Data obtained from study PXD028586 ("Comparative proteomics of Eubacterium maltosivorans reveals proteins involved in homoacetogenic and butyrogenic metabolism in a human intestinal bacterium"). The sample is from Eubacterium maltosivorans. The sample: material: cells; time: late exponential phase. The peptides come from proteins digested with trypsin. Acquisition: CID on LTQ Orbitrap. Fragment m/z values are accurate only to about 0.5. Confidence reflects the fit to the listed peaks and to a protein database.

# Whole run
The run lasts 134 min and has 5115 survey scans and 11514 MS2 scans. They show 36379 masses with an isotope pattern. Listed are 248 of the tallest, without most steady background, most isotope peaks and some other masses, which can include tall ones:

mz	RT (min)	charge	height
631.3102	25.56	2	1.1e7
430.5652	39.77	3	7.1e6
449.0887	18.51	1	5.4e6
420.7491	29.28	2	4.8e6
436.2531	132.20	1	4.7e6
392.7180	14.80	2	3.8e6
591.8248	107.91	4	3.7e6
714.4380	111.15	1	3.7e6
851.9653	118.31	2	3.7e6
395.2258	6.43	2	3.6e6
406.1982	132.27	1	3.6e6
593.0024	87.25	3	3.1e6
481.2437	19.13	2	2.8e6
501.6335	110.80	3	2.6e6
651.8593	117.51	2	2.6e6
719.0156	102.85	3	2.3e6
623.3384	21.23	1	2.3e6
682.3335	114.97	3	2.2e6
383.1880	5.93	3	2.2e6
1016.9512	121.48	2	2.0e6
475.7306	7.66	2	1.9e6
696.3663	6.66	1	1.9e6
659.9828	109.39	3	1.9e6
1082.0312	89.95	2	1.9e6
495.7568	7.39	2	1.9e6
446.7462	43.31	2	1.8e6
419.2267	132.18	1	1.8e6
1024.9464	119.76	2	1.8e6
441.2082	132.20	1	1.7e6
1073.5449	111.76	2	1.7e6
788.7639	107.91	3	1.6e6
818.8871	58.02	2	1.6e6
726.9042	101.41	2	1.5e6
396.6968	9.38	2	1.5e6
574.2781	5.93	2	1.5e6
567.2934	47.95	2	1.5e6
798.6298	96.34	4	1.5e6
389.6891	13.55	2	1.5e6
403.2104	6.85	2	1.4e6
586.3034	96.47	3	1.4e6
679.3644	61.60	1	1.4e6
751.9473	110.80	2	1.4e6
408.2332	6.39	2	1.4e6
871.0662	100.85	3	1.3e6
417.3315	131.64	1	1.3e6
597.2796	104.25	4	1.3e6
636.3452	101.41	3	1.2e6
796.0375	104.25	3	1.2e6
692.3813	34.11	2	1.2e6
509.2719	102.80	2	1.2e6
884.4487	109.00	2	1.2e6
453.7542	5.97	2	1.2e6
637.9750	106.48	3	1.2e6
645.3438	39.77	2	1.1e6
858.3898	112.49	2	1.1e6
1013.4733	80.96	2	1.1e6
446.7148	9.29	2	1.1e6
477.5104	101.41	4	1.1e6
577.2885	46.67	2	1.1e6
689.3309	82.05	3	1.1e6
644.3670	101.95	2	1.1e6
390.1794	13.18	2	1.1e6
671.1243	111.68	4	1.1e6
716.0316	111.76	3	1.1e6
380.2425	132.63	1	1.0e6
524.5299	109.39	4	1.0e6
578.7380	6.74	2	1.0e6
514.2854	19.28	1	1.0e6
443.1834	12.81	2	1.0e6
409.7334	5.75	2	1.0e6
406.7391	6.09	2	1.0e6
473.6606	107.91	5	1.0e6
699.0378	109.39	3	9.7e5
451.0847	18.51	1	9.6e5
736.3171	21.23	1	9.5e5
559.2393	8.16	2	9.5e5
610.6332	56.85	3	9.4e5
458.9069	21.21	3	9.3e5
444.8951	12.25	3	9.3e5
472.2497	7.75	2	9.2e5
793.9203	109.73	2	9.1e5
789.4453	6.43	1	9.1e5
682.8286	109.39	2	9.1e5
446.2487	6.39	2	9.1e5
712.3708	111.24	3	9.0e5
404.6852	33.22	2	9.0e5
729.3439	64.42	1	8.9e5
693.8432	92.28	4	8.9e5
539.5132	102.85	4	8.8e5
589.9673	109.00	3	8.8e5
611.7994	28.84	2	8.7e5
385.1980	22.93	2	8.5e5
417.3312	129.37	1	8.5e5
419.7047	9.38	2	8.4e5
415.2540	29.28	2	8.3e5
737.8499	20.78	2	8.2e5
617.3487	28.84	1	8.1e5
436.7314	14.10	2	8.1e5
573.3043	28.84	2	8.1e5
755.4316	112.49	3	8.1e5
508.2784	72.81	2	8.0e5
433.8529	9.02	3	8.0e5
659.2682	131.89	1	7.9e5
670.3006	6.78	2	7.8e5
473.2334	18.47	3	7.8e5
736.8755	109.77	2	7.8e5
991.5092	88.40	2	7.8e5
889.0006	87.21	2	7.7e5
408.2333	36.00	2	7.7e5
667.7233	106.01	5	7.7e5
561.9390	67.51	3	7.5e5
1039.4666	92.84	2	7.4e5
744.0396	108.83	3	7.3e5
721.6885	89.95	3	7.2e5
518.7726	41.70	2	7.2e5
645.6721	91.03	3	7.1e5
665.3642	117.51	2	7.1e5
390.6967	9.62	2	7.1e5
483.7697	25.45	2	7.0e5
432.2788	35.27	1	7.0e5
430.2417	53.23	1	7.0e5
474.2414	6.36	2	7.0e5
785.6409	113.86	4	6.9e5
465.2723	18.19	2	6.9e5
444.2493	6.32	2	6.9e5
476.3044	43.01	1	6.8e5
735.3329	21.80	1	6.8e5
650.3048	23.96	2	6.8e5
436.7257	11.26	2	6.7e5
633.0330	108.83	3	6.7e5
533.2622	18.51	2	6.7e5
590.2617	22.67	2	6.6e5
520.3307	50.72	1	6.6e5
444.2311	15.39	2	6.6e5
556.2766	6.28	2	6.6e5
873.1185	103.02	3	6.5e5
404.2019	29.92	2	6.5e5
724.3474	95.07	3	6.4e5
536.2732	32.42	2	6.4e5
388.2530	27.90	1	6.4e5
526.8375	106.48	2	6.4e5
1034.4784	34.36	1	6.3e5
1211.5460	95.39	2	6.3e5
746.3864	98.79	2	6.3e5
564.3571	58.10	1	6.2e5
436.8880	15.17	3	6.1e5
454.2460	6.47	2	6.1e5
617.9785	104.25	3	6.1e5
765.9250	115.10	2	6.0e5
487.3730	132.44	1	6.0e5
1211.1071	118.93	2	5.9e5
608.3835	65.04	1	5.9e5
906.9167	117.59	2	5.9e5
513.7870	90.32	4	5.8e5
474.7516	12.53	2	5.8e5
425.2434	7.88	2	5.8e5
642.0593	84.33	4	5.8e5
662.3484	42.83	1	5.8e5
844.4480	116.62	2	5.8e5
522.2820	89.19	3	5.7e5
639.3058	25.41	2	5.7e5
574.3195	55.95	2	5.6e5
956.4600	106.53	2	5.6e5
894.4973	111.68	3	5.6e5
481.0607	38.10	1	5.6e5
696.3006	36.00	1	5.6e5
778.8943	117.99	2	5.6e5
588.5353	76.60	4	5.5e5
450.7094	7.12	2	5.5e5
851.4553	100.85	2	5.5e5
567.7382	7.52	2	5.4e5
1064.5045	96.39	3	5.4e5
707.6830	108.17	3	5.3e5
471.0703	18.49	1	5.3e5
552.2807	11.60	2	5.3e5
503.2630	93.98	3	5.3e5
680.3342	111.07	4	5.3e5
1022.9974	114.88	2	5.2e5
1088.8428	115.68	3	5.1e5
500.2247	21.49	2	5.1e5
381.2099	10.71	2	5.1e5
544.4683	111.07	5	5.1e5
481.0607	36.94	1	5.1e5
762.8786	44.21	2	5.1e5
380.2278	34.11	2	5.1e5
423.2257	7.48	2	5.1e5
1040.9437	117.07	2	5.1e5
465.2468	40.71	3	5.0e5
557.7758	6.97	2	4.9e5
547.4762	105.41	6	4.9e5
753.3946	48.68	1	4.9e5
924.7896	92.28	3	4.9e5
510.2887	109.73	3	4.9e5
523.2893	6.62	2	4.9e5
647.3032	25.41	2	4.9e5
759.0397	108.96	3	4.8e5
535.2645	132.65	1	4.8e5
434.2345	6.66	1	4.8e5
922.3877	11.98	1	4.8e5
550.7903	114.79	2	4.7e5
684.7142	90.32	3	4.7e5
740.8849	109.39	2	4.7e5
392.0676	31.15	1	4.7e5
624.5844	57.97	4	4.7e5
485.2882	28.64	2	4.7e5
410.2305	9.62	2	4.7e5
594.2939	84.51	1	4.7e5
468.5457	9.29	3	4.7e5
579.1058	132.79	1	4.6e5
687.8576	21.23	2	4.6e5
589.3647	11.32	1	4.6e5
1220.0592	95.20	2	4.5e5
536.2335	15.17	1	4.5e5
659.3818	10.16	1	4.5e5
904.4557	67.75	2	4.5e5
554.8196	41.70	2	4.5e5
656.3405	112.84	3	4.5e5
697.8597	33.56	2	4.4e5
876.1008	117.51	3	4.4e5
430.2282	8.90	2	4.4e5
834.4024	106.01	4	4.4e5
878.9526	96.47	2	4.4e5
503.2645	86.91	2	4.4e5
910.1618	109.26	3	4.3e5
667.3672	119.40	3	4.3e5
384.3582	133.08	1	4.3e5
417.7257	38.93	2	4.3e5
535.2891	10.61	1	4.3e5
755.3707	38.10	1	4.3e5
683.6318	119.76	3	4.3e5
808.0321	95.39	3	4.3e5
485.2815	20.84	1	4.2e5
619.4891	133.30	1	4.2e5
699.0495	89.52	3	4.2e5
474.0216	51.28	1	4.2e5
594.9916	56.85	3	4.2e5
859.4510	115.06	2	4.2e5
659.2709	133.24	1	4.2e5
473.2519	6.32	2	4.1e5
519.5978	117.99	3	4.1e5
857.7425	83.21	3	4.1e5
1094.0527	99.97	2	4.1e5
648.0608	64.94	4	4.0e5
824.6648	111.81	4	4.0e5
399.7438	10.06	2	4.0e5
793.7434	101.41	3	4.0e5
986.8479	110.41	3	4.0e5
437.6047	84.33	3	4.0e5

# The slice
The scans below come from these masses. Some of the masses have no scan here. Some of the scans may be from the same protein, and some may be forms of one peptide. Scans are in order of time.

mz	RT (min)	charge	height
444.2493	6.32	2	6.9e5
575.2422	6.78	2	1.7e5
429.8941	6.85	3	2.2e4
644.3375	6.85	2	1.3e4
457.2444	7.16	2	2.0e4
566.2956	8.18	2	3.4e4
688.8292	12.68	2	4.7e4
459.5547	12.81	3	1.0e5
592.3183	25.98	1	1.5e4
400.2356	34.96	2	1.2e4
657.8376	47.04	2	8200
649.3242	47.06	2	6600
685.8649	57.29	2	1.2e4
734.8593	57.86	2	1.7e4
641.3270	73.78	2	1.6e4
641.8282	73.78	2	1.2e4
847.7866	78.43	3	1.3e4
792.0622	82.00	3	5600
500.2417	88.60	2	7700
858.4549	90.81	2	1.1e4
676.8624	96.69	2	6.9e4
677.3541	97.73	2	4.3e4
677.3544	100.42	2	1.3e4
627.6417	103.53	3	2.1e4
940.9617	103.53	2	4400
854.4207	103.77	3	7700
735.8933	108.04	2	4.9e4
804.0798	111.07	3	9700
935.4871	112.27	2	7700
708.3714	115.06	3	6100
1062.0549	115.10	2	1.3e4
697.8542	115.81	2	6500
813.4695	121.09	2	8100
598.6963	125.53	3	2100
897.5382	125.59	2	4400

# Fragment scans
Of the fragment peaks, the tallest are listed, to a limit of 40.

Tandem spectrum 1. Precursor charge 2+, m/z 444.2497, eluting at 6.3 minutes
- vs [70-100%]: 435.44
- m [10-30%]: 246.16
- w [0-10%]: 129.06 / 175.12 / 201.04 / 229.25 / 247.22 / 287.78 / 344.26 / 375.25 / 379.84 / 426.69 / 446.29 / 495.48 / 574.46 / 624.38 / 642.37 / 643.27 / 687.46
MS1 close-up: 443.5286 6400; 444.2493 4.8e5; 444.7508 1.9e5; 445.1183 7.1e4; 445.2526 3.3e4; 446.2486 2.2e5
First choice: EALKAEAR
Match confidence: firm
Source protein: 4-hydroxybutyrate--acetyl-CoA CoA transferase (CPZ25_019435, A0A4P9CCM4)
Fragment ions: {"y1": 175.12, "b2": 201.04, "y2": 246.16, "y6++": 344.26, "y3": 375.25, "y7++": 379.84, "prec-H2O++": 435.44, "y4": 446.29, "y5": 574.46, "b6-H2O": 624.38, "b6": 642.37, "b6 isotope": 643.27}

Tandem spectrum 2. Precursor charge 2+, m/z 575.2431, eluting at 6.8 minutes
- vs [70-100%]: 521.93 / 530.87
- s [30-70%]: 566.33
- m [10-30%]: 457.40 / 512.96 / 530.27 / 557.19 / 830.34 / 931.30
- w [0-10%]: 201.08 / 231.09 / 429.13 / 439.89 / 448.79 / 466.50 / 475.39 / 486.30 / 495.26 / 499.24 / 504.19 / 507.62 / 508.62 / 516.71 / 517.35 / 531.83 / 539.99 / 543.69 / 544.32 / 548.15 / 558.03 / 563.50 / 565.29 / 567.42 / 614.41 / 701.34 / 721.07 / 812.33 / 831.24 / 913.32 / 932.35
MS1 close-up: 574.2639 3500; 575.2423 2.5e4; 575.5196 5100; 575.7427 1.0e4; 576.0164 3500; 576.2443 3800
First choice: YGHAQGSETEA
Match confidence: firm
Source protein: PTS sorbitol transporter subunit IIC (CPZ25_014120, A0A4P9C9Z2)
Fragment ions: {"y2-H2O": 201.08, "b4": 429.13, "b10++": 530.87, "b5": 557.19, "b5 isotope": 558.03, "prec-H2O++": 566.33, "b7": 701.34, "b8-H2O": 812.33, "b8": 830.34, "b8 isotope": 831.24, "b9-H2O": 913.32, "b9": 931.30, "b9 isotope": 932.35}

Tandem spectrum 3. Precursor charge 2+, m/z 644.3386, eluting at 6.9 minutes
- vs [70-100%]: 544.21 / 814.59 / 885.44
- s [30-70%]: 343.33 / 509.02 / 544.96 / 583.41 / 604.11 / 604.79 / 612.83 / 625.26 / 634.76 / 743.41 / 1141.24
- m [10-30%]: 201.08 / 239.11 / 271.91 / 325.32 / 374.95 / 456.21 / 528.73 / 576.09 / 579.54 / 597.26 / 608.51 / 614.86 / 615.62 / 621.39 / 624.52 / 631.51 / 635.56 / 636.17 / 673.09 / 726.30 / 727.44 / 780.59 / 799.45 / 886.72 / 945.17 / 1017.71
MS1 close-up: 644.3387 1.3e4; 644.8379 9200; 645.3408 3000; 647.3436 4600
First choice: AEAMAAQSGKPVK
Match confidence: firm
Source protein: Membrane protein insertase YidC (CPZ25_013235, A0A4P9C9J4)
Fragment ions: {"b2": 201.08, "b3": 271.91, "y3": 343.33, "a4": 374.95, "b5-H2O": 456.21, "y10++": 509.02, "y11++": 544.21, "y6-H2O": 597.26, "b7": 673.09, "y7-NH3": 726.30, "y7": 743.41, "y8": 814.59, "y9": 885.44, "b10": 945.17, "b12": 1141.24}

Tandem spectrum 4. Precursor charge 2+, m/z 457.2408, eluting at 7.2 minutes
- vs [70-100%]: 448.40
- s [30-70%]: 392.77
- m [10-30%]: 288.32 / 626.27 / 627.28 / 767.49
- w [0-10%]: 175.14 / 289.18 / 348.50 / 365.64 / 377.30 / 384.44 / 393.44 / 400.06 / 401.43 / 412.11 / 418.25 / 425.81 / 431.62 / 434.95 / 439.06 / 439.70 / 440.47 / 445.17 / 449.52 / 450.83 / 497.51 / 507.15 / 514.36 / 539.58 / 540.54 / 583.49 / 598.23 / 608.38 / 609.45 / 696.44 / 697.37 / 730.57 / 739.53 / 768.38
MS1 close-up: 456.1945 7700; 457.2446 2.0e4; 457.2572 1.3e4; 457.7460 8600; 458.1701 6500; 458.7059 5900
First choice: ENRPEIR
Match confidence: tentative
Source protein: Guanylate kinase (gmk, A0A4P9C6J6), if the peptide is right
Fragment ions: {"y1": 175.14, "y2": 288.32, "y6++": 392.77, "prec-H2O++": 448.40, "y4": 514.36, "b5-H2O": 608.38, "b5-H2O isotope": 609.45, "b5": 626.27, "b5 isotope": 627.28, "b6": 739.53, "y6-NH3": 767.49, "y6-NH3 isotope": 768.38}

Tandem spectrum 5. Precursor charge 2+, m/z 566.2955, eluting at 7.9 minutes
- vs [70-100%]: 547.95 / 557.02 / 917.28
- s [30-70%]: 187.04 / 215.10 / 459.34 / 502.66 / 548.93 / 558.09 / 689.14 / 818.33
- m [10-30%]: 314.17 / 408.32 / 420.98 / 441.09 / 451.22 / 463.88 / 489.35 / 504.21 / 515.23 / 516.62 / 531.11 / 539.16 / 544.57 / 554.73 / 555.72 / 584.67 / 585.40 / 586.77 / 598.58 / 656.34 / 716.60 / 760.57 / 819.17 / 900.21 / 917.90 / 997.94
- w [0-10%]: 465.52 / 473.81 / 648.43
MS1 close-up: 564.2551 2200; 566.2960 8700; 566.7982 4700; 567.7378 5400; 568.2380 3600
First choice: TLVEDDSKPK
Match confidence: firm
Source protein: SPFH/Band 7/PHB domain protein (CPZ25_005320, A0A4P9C5X0)
Fragment ions: {"a2": 187.04, "b2": 215.10, "b3": 314.17, "y4": 459.34, "prec-H2O++": 557.02, "y6": 689.14, "y7": 818.33, "y7 isotope": 819.17, "y8": 917.28}

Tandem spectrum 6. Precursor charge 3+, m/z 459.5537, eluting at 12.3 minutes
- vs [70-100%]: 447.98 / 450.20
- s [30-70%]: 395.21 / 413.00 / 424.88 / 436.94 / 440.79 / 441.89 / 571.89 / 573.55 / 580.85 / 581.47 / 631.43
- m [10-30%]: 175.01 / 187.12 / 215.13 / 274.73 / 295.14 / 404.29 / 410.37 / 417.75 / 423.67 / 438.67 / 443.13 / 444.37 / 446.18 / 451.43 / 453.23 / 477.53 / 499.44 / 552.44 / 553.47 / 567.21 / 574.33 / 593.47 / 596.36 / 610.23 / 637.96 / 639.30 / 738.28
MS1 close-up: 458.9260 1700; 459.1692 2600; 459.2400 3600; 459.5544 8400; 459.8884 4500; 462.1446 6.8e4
First choice: HISGTGGQSDYVR
Match confidence: firm
Source protein: 4-hydroxybutyrate--acetyl-CoA CoA transferase (CPZ25_019435, A0A4P9CCM4)
Fragment ions: {"y1": 175.01, "b4": 395.21, "y7++ or b9++": 413.00, "y3": 436.94, "b11++ or y4": 552.44, "b7": 610.23, "y5": 639.30, "b8": 738.28}

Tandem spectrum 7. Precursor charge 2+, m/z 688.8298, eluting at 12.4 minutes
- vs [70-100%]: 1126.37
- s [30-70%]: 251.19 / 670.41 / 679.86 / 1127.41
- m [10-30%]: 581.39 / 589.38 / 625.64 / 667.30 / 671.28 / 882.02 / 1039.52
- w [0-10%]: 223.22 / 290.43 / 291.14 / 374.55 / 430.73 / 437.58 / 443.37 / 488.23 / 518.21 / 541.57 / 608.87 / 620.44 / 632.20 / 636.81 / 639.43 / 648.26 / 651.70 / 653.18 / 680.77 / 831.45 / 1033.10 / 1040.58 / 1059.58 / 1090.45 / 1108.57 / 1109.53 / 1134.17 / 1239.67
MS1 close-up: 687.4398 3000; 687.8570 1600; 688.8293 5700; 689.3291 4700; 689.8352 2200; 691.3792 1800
First choice: HISGTGGQSDYVR
Match confidence: good
Source protein: 4-hydroxybutyrate--acetyl-CoA CoA transferase (CPZ25_019435, A0A4P9CCM4)
Fragment ions: {"a2": 223.22, "b2": 251.19, "y12++": 620.44, "y5": 639.43, "prec-H2O++": 679.86, "y10": 1039.52, "y10 isotope": 1040.58, "y11-H2O": 1108.57, "y11": 1126.37, "y11 isotope": 1127.41, "y12": 1239.67}

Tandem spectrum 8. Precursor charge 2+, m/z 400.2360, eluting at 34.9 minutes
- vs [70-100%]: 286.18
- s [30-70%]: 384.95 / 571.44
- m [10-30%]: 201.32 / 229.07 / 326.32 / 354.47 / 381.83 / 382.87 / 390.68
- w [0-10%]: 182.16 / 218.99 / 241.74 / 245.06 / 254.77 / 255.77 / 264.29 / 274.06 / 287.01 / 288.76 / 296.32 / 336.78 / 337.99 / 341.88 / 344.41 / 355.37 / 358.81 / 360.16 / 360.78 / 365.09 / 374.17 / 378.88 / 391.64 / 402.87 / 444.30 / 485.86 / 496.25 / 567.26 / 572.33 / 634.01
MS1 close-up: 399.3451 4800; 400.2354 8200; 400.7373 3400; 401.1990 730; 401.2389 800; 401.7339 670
First choice: no confident match

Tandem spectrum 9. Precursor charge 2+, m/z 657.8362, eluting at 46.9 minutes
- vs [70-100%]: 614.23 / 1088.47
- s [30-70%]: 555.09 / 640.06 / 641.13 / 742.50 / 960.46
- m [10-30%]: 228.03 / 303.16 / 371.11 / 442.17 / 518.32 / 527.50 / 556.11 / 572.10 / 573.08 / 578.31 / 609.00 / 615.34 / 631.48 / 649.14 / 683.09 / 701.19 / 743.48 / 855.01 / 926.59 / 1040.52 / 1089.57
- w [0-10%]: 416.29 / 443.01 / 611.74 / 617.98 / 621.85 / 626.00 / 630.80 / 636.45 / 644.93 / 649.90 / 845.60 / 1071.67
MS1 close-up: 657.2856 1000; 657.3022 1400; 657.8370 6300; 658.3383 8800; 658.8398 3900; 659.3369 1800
First choice: EMQALQPELQK
Match confidence: firm
Source protein: Membrane protein insertase YidC (CPZ25_013235, A0A4P9C9J4)
Fragment ions: {"b3-H2O or y3-NH3": 371.11, "b4-H2O": 442.17, "b5-H2O": 555.09, "b5-H2O isotope": 556.11, "y5": 614.23, "y5 isotope": 615.34, "prec-H2O++": 649.14, "b6": 701.19, "y6": 742.50, "y6 isotope": 743.48, "y8": 926.59, "b9": 1040.52}

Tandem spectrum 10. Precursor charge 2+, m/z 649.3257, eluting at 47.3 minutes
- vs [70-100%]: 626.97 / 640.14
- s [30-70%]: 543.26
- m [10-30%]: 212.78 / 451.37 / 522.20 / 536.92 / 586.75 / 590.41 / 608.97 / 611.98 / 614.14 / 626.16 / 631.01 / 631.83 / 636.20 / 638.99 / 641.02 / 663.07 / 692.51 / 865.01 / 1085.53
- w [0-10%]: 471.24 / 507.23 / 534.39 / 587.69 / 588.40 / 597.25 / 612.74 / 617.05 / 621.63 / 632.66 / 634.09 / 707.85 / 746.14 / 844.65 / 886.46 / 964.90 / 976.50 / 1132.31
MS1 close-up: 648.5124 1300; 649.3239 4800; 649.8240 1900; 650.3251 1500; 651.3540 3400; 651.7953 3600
First choice: IVTEYGIAEM[Oxidation]R
Match confidence: firm
Source protein: 4-hydroxybutyrate--acetyl-CoA CoA transferase (CPZ25_019435, A0A4P9CCM4)
Fragment ions: {"y3": 451.37, "y4": 522.20, "y9-H2O++": 534.39, "y9++": 543.26, "b5-H2O": 588.40, "prec-H2O++": 640.14, "y6": 692.51, "b9": 976.50, "y9": 1085.53}

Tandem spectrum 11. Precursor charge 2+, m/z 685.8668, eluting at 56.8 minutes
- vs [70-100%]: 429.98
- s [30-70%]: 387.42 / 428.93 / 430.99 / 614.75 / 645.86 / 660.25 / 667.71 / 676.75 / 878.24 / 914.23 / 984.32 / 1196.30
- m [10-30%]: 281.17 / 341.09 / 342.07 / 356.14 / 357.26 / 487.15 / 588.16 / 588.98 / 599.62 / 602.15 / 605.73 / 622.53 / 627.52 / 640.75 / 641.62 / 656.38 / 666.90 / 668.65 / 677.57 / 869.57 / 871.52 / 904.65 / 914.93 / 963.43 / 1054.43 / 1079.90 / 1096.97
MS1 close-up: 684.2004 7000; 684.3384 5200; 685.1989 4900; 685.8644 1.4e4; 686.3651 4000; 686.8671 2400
First choice: AAAENGEEVILVR
Match confidence: firm
Source protein: Pyruvate, phosphate dikinase (CPZ25_001755, A0A4V1GLK3)
Fragment ions: {"y3": 387.42, "y5": 599.62, "y12-H2O++": 641.62, "prec-H2O++": 676.75, "b9": 871.52}

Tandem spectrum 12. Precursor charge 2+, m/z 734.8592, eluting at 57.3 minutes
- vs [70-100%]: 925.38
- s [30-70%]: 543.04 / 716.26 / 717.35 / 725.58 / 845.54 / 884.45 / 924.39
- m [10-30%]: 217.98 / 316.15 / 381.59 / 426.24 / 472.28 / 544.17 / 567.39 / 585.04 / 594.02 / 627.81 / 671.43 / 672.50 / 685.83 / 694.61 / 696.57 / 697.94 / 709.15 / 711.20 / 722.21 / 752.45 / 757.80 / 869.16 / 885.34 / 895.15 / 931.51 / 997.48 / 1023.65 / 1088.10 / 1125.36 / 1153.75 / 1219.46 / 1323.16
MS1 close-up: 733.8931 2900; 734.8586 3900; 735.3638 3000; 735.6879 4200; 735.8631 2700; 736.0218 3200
First choice: TLEQLSETDAYAK
Match confidence: firm
Source protein: Nitroreductase family protein (CPZ25_002615, A0A4P9C4L3)
Fragment ions: {"y2": 217.98, "a3": 316.15, "b4": 472.28, "y5 or b5-H2O": 567.39, "b5": 585.04, "y11++": 627.81, "prec-H2O++": 725.58, "y8": 884.45, "y9": 997.48, "y10": 1125.36}

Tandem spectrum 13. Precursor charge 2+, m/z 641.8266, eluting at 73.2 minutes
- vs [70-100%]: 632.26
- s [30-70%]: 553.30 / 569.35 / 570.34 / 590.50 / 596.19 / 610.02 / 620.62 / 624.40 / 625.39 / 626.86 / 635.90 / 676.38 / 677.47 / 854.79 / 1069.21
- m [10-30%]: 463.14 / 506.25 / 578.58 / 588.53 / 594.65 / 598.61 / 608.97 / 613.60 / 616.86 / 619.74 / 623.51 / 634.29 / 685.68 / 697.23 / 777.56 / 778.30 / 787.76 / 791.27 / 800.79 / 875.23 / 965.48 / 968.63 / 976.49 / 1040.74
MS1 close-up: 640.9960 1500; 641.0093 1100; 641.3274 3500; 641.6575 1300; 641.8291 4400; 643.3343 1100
First choice: IVTEYGIAEMR picked at isotope +1
Match confidence: firm
Source protein: 4-hydroxybutyrate--acetyl-CoA CoA transferase (CPZ25_019435, A0A4P9CCM4)
Fragment ions: {"y4": 506.25, "prec-H2O++": 632.26, "y6": 676.38, "y8": 968.63, "b9": 976.49}

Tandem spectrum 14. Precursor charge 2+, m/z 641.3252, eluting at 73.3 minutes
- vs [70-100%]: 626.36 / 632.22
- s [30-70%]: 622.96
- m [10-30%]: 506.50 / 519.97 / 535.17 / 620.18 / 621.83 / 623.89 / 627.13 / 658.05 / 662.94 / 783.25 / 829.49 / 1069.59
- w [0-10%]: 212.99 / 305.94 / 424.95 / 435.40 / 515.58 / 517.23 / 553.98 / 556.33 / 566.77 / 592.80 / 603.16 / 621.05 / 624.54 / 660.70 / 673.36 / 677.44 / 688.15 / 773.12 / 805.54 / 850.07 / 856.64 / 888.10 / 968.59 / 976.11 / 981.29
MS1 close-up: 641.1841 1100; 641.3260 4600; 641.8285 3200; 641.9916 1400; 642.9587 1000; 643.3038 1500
Relative to scan 10, the neutral mass is about 16.00 Da lighter. Shifted by that mass: that scan's y3 to 435.40, y4 to 506.50, y9 to 1069.59.
First choice: IVTEYGIAEMR
Match confidence: firm
Source protein: 4-hydroxybutyrate--acetyl-CoA CoA transferase (CPZ25_019435, A0A4P9CCM4)
Fragment ions: {"b2": 212.99, "y3": 435.40, "y4": 506.50, "prec-H2O++": 632.22, "b8-H2O": 829.49, "y8": 968.59, "y9": 1069.59}

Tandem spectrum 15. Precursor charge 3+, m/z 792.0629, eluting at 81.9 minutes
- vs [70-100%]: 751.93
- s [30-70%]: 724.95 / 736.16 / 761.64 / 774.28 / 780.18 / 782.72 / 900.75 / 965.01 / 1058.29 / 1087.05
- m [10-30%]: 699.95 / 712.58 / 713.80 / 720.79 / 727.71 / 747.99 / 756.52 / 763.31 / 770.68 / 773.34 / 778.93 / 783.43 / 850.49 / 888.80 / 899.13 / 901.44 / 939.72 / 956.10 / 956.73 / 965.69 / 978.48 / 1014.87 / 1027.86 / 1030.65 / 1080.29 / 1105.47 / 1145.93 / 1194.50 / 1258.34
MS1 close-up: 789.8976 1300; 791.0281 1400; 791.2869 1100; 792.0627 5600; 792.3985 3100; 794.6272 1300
First choice: SDGSVETLDQPEKIYVDHITK
Match confidence: good
Source protein: Phosphoglucosamine mutase (glmM, A0A4P9C6U3)
Fragment ions: {"y6": 712.58, "y19+++": 724.95, "y12++": 736.16, "y20+++": 763.31, "y15++": 900.75, "y16++": 965.01, "y17++": 1014.87, "y18++": 1058.29, "y19++": 1087.05}

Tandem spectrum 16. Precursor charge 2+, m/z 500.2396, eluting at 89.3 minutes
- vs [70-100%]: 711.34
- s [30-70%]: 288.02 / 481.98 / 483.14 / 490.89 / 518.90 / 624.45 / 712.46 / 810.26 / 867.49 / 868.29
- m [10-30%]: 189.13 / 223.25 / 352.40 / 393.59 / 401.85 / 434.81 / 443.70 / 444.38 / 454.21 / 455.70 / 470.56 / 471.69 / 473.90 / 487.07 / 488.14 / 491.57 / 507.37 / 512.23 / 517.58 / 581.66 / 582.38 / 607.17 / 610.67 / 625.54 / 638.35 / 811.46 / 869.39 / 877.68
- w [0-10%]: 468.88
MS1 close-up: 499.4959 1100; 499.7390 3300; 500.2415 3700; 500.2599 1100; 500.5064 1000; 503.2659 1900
First choice: MGVSWFSGK picked at isotope +1
Match confidence: good
Source protein: 4-hydroxybutyrate--acetyl-CoA CoA transferase (CPZ25_019435, A0A4P9CCM4)
Fragment ions: {"b2": 189.13, "b3": 288.02, "prec-H2O++": 490.89, "y5": 624.45, "y5 isotope": 625.54, "y6": 711.34, "y6 isotope": 712.46, "y7": 810.26, "y8": 867.49, "y8 isotope": 868.29}

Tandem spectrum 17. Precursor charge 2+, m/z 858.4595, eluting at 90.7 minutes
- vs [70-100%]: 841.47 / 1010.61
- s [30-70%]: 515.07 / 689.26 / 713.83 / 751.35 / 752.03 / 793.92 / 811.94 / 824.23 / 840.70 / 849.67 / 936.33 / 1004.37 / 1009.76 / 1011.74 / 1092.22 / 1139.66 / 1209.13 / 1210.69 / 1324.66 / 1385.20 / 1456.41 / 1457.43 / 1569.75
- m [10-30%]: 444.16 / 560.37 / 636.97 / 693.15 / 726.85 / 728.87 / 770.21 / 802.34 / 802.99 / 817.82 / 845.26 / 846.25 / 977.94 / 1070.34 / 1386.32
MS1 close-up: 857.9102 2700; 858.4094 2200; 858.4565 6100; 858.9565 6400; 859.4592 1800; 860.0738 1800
First choice: MMNEAEPIKEVIAIK
Match confidence: firm
Source protein: SPFH/Band 7/PHB domain protein (CPZ25_005320, A0A4P9C5X0)
Fragment ions: {"y4": 444.16, "b11++": 636.97, "b6-NH3": 689.26, "b13++": 728.87, "prec-H2O++": 849.67, "y9": 1010.61, "y9 isotope": 1011.74, "y10": 1139.66, "y11": 1210.69, "b14": 1569.75}

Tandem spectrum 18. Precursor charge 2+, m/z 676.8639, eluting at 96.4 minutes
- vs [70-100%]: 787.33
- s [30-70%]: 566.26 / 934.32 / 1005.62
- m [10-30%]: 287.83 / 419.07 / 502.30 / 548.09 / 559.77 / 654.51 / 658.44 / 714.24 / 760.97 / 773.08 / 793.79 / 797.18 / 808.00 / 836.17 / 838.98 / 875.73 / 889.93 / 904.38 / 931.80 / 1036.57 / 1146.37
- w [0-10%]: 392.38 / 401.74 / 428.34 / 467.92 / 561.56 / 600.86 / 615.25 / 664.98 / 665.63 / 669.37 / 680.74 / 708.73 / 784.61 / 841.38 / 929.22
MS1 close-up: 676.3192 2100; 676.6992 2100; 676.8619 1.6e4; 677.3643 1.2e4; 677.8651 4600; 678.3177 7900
First choice: SFIAFPSTAINGK
Match confidence: good
Source protein: 4-hydroxybutyrate--acetyl-CoA CoA transferase (CPZ25_019435, A0A4P9CCM4)
Fragment ions: {"b4": 419.07, "y9++": 467.92, "y5": 502.30, "b5-H2O": 548.09, "y11++": 559.77, "b5": 566.26, "y8": 787.33, "b9-H2O": 904.38, "y9": 934.32, "y10": 1005.62}

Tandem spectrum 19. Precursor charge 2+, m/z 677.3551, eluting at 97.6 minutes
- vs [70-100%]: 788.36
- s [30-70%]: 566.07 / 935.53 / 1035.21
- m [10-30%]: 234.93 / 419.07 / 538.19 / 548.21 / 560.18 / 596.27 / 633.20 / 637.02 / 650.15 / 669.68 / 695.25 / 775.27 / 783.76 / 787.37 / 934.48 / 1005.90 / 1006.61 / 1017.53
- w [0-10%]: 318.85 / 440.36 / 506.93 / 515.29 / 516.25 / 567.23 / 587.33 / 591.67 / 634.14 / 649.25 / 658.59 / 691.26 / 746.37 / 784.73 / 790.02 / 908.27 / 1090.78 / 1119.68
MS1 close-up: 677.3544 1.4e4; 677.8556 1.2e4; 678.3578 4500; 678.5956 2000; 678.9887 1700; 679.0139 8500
Compared with scan 18, the neutral mass is about 0.98 Da heavier. Shared peaks include scan 18's b4, b5 and y11++.
First choice: SFIAFPSTAIN[Deamidated]GK
Match confidence: good
Source protein: 4-hydroxybutyrate--acetyl-CoA CoA transferase (CPZ25_019435, A0A4P9CCM4)
Fragment ions: {"b2": 234.93, "y3": 318.85, "b4": 419.07, "a5": 538.19, "b5-H2O": 548.21, "y11++": 560.18, "b5": 566.07, "b5 isotope": 567.23, "y6-NH3": 587.33, "y7": 691.26, "y8": 788.36, "y9": 935.53, "y10": 1006.61, "b10-H2O": 1017.53, "b10": 1035.21, "y11": 1119.68}

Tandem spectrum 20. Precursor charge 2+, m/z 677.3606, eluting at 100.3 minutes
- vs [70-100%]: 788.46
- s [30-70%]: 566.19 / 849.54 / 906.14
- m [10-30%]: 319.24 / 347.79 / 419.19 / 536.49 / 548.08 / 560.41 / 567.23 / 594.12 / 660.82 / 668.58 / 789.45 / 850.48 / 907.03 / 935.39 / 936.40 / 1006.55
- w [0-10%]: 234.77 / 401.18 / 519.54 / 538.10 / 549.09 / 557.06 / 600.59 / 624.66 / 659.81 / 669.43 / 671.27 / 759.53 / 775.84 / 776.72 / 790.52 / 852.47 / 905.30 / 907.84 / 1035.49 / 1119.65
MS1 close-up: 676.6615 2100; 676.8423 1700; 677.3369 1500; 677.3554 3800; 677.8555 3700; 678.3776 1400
Same precursor as scan 19, but 3 min later. Shared peaks include that scan's b5, b10, y3, y8, y9, y10, y11 and y11++.
First choice: SFIAFPSTAIN[Deamidated]GK
Match confidence: fair
Source protein: 4-hydroxybutyrate--acetyl-CoA CoA transferase (CPZ25_019435, A0A4P9CCM4), if the peptide is right
Fragment ions: {"y3": 319.24, "b4-H2O": 401.18, "b4": 419.19, "y11++": 560.41, "b5": 566.19, "b5 isotope": 567.23, "prec-H2O++": 668.58, "y8": 788.46, "y8 isotope": 789.45, "y9": 935.39, "y9 isotope": 936.40, "y10": 1006.55, "b10": 1035.49, "y11": 1119.65}

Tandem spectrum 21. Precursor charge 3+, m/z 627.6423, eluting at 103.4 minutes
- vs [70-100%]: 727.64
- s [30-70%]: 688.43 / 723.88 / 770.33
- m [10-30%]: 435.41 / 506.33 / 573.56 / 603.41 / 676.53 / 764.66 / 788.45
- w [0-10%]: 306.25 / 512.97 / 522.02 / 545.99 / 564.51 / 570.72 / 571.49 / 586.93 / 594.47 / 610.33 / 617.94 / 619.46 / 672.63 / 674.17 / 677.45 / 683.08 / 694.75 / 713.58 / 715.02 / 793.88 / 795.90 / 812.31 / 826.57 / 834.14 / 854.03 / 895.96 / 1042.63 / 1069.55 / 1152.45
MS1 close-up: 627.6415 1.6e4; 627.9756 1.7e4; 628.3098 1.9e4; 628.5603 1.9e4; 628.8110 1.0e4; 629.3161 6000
Compared with scan 14, the neutral mass is about 599.27 Da heavier. Recurring here: that scan's y3, y4 and y9.
First choice: NDVDRIVTEYGIAEMR
Match confidence: firm
Source protein: 4-hydroxybutyrate--acetyl-CoA CoA transferase (CPZ25_019435, A0A4P9CCM4)
Fragment ions: {"y2": 306.25, "y3": 435.41, "y4": 506.33, "b9++": 522.02, "b10-H2O++": 594.47, "b10++": 603.41, "y5": 619.46, "y6": 676.53, "y6 isotope": 677.45, "b12++": 688.43, "b6": 713.58, "b13-H2O++": 715.02, "b13++": 723.88, "b14++": 788.45, "y14++": 826.57, "b15++": 854.03, "b9": 1042.63, "y9": 1069.55}

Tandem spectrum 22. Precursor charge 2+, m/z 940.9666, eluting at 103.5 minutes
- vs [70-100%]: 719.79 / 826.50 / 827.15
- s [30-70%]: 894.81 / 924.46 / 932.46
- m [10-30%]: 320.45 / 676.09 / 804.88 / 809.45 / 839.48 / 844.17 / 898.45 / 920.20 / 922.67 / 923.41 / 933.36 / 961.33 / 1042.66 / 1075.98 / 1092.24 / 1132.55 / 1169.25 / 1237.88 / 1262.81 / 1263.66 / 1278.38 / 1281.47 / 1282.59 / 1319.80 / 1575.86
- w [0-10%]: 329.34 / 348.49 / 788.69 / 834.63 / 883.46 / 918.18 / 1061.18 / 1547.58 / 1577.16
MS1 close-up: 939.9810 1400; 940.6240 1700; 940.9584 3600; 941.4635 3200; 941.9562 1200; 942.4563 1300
The same neutral mass as scan 21, at another charge and at about the same time. Recurring here: that scan's b9, b14++ and y14++.
First choice: NDVDRIVTEYGIAEMR
Match confidence: firm
Source protein: 4-hydroxybutyrate--acetyl-CoA CoA transferase (CPZ25_019435, A0A4P9CCM4)
Fragment ions: {"b3": 329.34, "y12++": 719.79, "b14++": 788.69, "y14++": 826.50, "y7": 839.48, "prec-H2O++": 932.46, "b9": 1042.66, "b11": 1262.81, "b11 isotope": 1263.66, "b14": 1575.86}

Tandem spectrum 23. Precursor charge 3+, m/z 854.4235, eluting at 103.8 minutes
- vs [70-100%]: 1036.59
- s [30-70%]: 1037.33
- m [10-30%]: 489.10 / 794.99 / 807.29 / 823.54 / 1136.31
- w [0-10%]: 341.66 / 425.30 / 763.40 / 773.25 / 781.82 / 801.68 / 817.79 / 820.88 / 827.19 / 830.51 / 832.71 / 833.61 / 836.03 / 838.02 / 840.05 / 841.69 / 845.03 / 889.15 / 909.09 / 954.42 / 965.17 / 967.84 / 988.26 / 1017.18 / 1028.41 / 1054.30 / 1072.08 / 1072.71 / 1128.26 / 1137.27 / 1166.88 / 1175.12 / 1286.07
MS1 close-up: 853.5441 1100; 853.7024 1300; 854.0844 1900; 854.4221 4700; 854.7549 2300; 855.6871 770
First choice: AAM[Oxidation]QAPSAGNQQPWEFIVVEDKK picked at isotope +1
Match confidence: good
Source protein: Nitroreductase family protein (CPZ25_002615, A0A4P9C4L3)
Fragment ions: {"b5": 489.10, "y13++": 823.54, "y7": 830.51, "y15++": 909.09, "y17++": 988.26, "y18-NH3++": 1028.41, "y18++": 1036.59, "y19++": 1072.08, "y20++": 1136.31}

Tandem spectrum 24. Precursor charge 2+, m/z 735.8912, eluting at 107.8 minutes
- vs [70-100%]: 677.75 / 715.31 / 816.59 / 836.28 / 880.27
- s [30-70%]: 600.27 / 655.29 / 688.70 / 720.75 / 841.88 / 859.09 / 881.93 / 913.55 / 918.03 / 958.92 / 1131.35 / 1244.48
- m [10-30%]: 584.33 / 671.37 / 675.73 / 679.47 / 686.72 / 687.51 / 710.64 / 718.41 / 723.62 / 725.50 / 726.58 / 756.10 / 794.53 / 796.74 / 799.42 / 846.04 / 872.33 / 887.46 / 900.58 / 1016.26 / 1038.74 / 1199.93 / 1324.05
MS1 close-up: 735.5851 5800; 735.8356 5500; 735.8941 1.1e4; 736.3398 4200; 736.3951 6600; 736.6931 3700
First choice: IILDEATDPWGIK
Match confidence: firm
Source protein: SPFH/Band 7/PHB domain protein (CPZ25_005320, A0A4P9C5X0)
Fragment ions: {"b5": 584.33, "y5": 600.27, "b6": 655.29, "y12++": 679.47, "y6": 715.31, "b7": 756.10, "y7-NH3": 799.42, "y7": 816.59, "y8": 887.46, "y9": 1016.26, "y10": 1131.35, "y11": 1244.48}

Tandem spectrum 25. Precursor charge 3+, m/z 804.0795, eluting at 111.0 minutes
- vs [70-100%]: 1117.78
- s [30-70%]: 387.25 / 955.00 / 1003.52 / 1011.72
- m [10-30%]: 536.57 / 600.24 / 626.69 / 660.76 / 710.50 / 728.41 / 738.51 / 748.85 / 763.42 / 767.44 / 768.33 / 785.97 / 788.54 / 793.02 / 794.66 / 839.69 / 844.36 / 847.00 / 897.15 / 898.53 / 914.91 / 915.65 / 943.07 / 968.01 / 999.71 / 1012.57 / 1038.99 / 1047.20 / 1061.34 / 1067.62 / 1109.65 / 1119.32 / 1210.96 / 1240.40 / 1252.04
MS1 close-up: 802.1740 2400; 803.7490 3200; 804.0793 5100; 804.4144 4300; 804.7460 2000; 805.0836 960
First choice: unassigned

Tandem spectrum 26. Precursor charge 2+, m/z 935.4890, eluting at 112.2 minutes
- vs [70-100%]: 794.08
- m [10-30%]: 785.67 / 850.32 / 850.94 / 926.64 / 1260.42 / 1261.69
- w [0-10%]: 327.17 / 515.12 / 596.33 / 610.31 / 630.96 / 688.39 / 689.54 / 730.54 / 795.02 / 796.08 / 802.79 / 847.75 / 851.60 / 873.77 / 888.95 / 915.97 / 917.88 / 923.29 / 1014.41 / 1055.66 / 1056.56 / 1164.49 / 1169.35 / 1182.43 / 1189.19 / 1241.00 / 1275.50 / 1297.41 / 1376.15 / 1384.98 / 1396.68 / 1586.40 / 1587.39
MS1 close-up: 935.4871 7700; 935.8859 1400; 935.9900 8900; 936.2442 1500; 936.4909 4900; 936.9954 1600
First choice: GILPNDPFQSIDVNGVGK
Match confidence: good
Source protein: Pyruvate, phosphate dikinase (CPZ25_001755, A0A4V1GLK3)
Fragment ions: {"b6": 610.31, "y12++": 630.96, "y7": 688.39, "y15++": 794.08, "y16++": 850.32, "prec-H2O++": 926.64, "b11-H2O": 1164.49, "b11": 1182.43, "y12": 1260.42, "b13": 1396.68}

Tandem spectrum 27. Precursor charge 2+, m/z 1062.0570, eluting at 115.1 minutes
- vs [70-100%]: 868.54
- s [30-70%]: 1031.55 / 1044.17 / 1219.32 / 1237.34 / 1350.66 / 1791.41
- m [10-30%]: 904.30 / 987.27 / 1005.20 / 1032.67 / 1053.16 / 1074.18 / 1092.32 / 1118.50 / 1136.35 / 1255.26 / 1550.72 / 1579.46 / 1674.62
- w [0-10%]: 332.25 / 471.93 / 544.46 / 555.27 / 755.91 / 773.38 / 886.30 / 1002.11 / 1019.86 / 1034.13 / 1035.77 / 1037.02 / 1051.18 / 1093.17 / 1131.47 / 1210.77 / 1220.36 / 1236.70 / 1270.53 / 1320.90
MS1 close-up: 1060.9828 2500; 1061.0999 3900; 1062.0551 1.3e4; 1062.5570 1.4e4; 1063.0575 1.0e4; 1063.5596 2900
First choice: TAAELSSLMTSYPQVLVNAK
Match confidence: good
Source protein: Phosphoglucosamine mutase (glmM, A0A4P9C6U3)
Fragment ions: {"y3": 332.25, "y5": 544.46, "b6-H2O": 555.27, "b8": 773.38, "y8": 868.54, "b9-H2O": 886.30, "b9": 904.30, "b10-H2O": 987.27, "b10": 1005.20, "y9": 1031.55, "y9 isotope": 1032.67, "prec-H2O++": 1053.16, "b11": 1092.32, "b11 isotope": 1093.17, "y10": 1118.50, "y11": 1219.32, "y11 isotope": 1220.36, "b12-H2O": 1237.34, "b12": 1255.26, "y12": 1350.66, "y14": 1550.72, "b15": 1579.46, "b16-H2O": 1674.62}

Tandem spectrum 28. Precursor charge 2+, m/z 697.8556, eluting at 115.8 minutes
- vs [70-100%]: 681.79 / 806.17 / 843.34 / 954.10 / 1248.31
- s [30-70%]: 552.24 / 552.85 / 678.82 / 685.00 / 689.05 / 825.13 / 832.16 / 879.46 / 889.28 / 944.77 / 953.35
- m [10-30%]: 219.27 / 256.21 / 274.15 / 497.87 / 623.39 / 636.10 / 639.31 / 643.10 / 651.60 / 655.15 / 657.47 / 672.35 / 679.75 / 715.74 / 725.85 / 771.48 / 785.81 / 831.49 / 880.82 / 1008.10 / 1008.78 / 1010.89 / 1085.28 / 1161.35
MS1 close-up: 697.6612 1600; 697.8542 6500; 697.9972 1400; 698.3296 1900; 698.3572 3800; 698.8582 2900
First choice: DASLEDIVELYK
Match confidence: firm
Source protein: Lactaldehyde reductase (CPZ25_001920, A0A4P9C468)
Fragment ions: {"b3-H2O": 256.21, "b3": 274.15, "y4": 552.24, "y5": 651.60, "prec-H2O++": 689.05, "b8": 843.34, "y7": 879.46, "b10": 1085.28, "b11": 1248.31}

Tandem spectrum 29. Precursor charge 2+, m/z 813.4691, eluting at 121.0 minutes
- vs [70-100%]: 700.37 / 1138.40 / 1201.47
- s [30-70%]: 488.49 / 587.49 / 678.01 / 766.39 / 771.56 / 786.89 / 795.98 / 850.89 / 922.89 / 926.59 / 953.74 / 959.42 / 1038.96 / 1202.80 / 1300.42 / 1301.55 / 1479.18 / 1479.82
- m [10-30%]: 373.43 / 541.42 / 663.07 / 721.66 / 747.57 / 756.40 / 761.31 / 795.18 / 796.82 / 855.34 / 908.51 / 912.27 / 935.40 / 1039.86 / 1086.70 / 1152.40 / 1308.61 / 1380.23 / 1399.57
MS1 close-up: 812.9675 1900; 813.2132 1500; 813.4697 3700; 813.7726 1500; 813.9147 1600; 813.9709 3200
First choice: ILVVDDEAAIVDLIK
Match confidence: firm
Source protein: Stage 0 sporulation protein A homolog (CPZ25_007760, A0A4V1GLW7)
Fragment ions: {"y3": 373.43, "y4": 488.49, "y5": 587.49, "y6": 700.37, "a7": 756.40, "b7-H2O": 766.39, "y7": 771.56, "b8": 855.34, "b9-H2O": 908.51, "b9": 926.59, "y10": 1086.70, "b11": 1138.40, "y11": 1201.47, "y12": 1300.42, "y12 isotope": 1301.55, "y13": 1399.57, "b14": 1479.82}

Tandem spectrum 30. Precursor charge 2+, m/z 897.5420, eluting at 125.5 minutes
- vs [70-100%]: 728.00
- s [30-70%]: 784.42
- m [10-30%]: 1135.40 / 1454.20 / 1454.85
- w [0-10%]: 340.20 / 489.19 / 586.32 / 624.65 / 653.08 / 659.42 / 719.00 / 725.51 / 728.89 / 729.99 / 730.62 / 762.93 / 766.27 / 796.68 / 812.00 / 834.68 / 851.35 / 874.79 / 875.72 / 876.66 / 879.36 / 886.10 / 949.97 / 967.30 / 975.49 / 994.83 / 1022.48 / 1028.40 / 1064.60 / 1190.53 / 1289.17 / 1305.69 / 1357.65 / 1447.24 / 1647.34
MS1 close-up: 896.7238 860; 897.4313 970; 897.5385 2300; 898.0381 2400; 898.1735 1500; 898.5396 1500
First choice: IIIPSEIQGLAGLAASLK
Match confidence: good
Source protein: SPFH/Band 7/PHB domain protein (CPZ25_005320, A0A4P9C5X0)
Fragment ions: {"b3": 340.20, "y5": 489.19, "y7": 659.42, "y15++": 728.00, "b7": 766.27, "y16++": 784.42, "y11": 1028.40, "b10": 1064.60, "b11": 1135.40, "b13": 1305.69, "y14": 1357.65, "y15": 1454.85}

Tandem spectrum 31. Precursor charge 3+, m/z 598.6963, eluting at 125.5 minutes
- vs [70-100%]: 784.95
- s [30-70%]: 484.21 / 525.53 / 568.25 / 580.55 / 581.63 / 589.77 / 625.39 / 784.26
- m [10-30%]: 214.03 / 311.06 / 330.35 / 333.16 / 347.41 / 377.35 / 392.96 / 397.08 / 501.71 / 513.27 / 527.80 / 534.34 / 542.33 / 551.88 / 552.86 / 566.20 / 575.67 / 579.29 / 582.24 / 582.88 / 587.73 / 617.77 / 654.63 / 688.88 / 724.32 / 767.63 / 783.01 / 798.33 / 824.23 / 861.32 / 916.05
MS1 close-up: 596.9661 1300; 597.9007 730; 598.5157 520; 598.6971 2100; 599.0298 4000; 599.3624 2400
First choice: IIIPSEIQGLAGLAASLK
Match confidence: tentative
Source protein: SPFH/Band 7/PHB domain protein (CPZ25_005320, A0A4P9C5X0), if the peptide is right
Fragment ions: {"y3": 347.41, "b11++": 568.25, "b14++": 688.88, "b15++": 724.32, "y16++": 784.95}

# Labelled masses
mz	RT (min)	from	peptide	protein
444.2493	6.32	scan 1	EALKAEAR	4-hydroxybutyrate--acetyl-CoA CoA transferase (A0A4P9CCM4)
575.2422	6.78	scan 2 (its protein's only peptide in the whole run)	YGHAQGSETEA	PTS sorbitol transporter subunit IIC (A0A4P9C9Z2) (rests on one peptide)
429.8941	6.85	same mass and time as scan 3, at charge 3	AEAMAAQSGKPVK	Membrane protein insertase YidC (A0A4P9C9J4)
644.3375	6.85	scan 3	AEAMAAQSGKPVK	Membrane protein insertase YidC (A0A4P9C9J4)
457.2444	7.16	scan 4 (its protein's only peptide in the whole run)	ENRPEIR (uncertain)	gmk, if the peptide is right (rests on one peptide)
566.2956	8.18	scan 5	TLVEDDSKPK	SPFH/Band 7/PHB domain protein (A0A4P9C5X0)
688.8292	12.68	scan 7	HISGTGGQSDYVR	4-hydroxybutyrate--acetyl-CoA CoA transferase (A0A4P9CCM4)
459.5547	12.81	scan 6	HISGTGGQSDYVR	4-hydroxybutyrate--acetyl-CoA CoA transferase (A0A4P9CCM4)
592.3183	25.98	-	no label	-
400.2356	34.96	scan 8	no label	-
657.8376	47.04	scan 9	EMQALQPELQK	Membrane protein insertase YidC (A0A4P9C9J4)
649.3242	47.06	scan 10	IVTEYGIAEM[Oxidation]R	4-hydroxybutyrate--acetyl-CoA CoA transferase (A0A4P9CCM4)
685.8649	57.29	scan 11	AAAENGEEVILVR	Pyruvate, phosphate dikinase (A0A4V1GLK3)
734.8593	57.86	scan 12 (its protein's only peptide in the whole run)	TLEQLSETDAYAK	Nitroreductase family protein (A0A4P9C4L3) (rests on one peptide)
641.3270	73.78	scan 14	IVTEYGIAEMR	4-hydroxybutyrate--acetyl-CoA CoA transferase (A0A4P9CCM4)
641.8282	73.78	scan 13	IVTEYGIAEMR picked at isotope +1	4-hydroxybutyrate--acetyl-CoA CoA transferase (A0A4P9CCM4)
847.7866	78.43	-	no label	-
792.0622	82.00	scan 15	SDGSVETLDQPEKIYVDHITK	glmM
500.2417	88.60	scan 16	MGVSWFSGK picked at isotope +1	4-hydroxybutyrate--acetyl-CoA CoA transferase (A0A4P9CCM4)
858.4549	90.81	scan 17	MMNEAEPIKEVIAIK	SPFH/Band 7/PHB domain protein (A0A4P9C5X0)
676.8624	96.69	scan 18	SFIAFPSTAINGK	4-hydroxybutyrate--acetyl-CoA CoA transferase (A0A4P9CCM4)
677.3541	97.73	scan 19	SFIAFPSTAIN[Deamidated]GK	4-hydroxybutyrate--acetyl-CoA CoA transferase (A0A4P9CCM4)
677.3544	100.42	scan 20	SFIAFPSTAIN[Deamidated]GK (uncertain)	4-hydroxybutyrate--acetyl-CoA CoA transferase (A0A4P9CCM4), if the peptide is right
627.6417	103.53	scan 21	NDVDRIVTEYGIAEMR	4-hydroxybutyrate--acetyl-CoA CoA transferase (A0A4P9CCM4)
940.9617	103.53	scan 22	NDVDRIVTEYGIAEMR	4-hydroxybutyrate--acetyl-CoA CoA transferase (A0A4P9CCM4)
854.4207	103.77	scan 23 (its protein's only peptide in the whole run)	AAM[Oxidation]QAPSAGNQQPWEFIVVEDKK picked at isotope +1	Nitroreductase family protein (A0A4P9C4L3) (rests on one peptide)
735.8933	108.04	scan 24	IILDEATDPWGIK	SPFH/Band 7/PHB domain protein (A0A4P9C5X0)
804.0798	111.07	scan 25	no label	-
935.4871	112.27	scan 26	GILPNDPFQSIDVNGVGK	Pyruvate, phosphate dikinase (A0A4V1GLK3)
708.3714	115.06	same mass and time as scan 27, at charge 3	TAAELSSLMTSYPQVLVNAK	glmM
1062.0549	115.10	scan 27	TAAELSSLMTSYPQVLVNAK	glmM
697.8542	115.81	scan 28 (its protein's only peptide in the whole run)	DASLEDIVELYK	Lactaldehyde reductase (A0A4P9C468) (rests on one peptide)
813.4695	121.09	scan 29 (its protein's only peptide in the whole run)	ILVVDDEAAIVDLIK	Stage 0 sporulation protein A homolog (A0A4V1GLW7) (rests on one peptide)
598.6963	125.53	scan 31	IIIPSEIQGLAGLAASLK (uncertain)	SPFH/Band 7/PHB domain protein (A0A4P9C5X0), if the peptide is right
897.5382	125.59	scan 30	IIIPSEIQGLAGLAASLK	SPFH/Band 7/PHB domain protein (A0A4P9C5X0)

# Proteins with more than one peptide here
- Scans 1, 6, 7, 10, 13, 14, 16, 18, 19, 21 and 22: 6 peptides of 4-hydroxybutyrate--acetyl-CoA CoA transferase (CPZ25_019435, A0A4P9CCM4). These scans cover residues 78-86, 331-343, 353-365, 384-399 and 420-427 of its 433 residues. Scan 20 may belong here too.
- Scans 3 and 9: 2 peptides of Membrane protein insertase YidC (CPZ25_013235, A0A4P9C9J4). These scans cover residues 50-60 and 254-266 of its 307 residues.
- Scans 5, 17, 24 and 30: 4 peptides of SPFH/Band 7/PHB domain protein (CPZ25_005320, A0A4P9C5X0). These scans cover residues 142-154, 254-268 and 284-311 of its 317 residues. Scan 31 may belong here too.
- Scans 11 and 26: 2 peptides of Pyruvate, phosphate dikinase (CPZ25_001755, A0A4V1GLK3). These scans cover residues 415-427 and 792-809 of its 875 residues.
- Scans 12 and 23: 2 peptides of Nitroreductase family protein (CPZ25_002615, A0A4P9C4L3). These scans cover residues 29-64 of its 169 residues.
- Scans 15 and 27: 2 peptides of Phosphoglucosamine mutase (glmM, A0A4P9C6U3). These scans cover residues 141-161 and 354-373 of its 444 residues.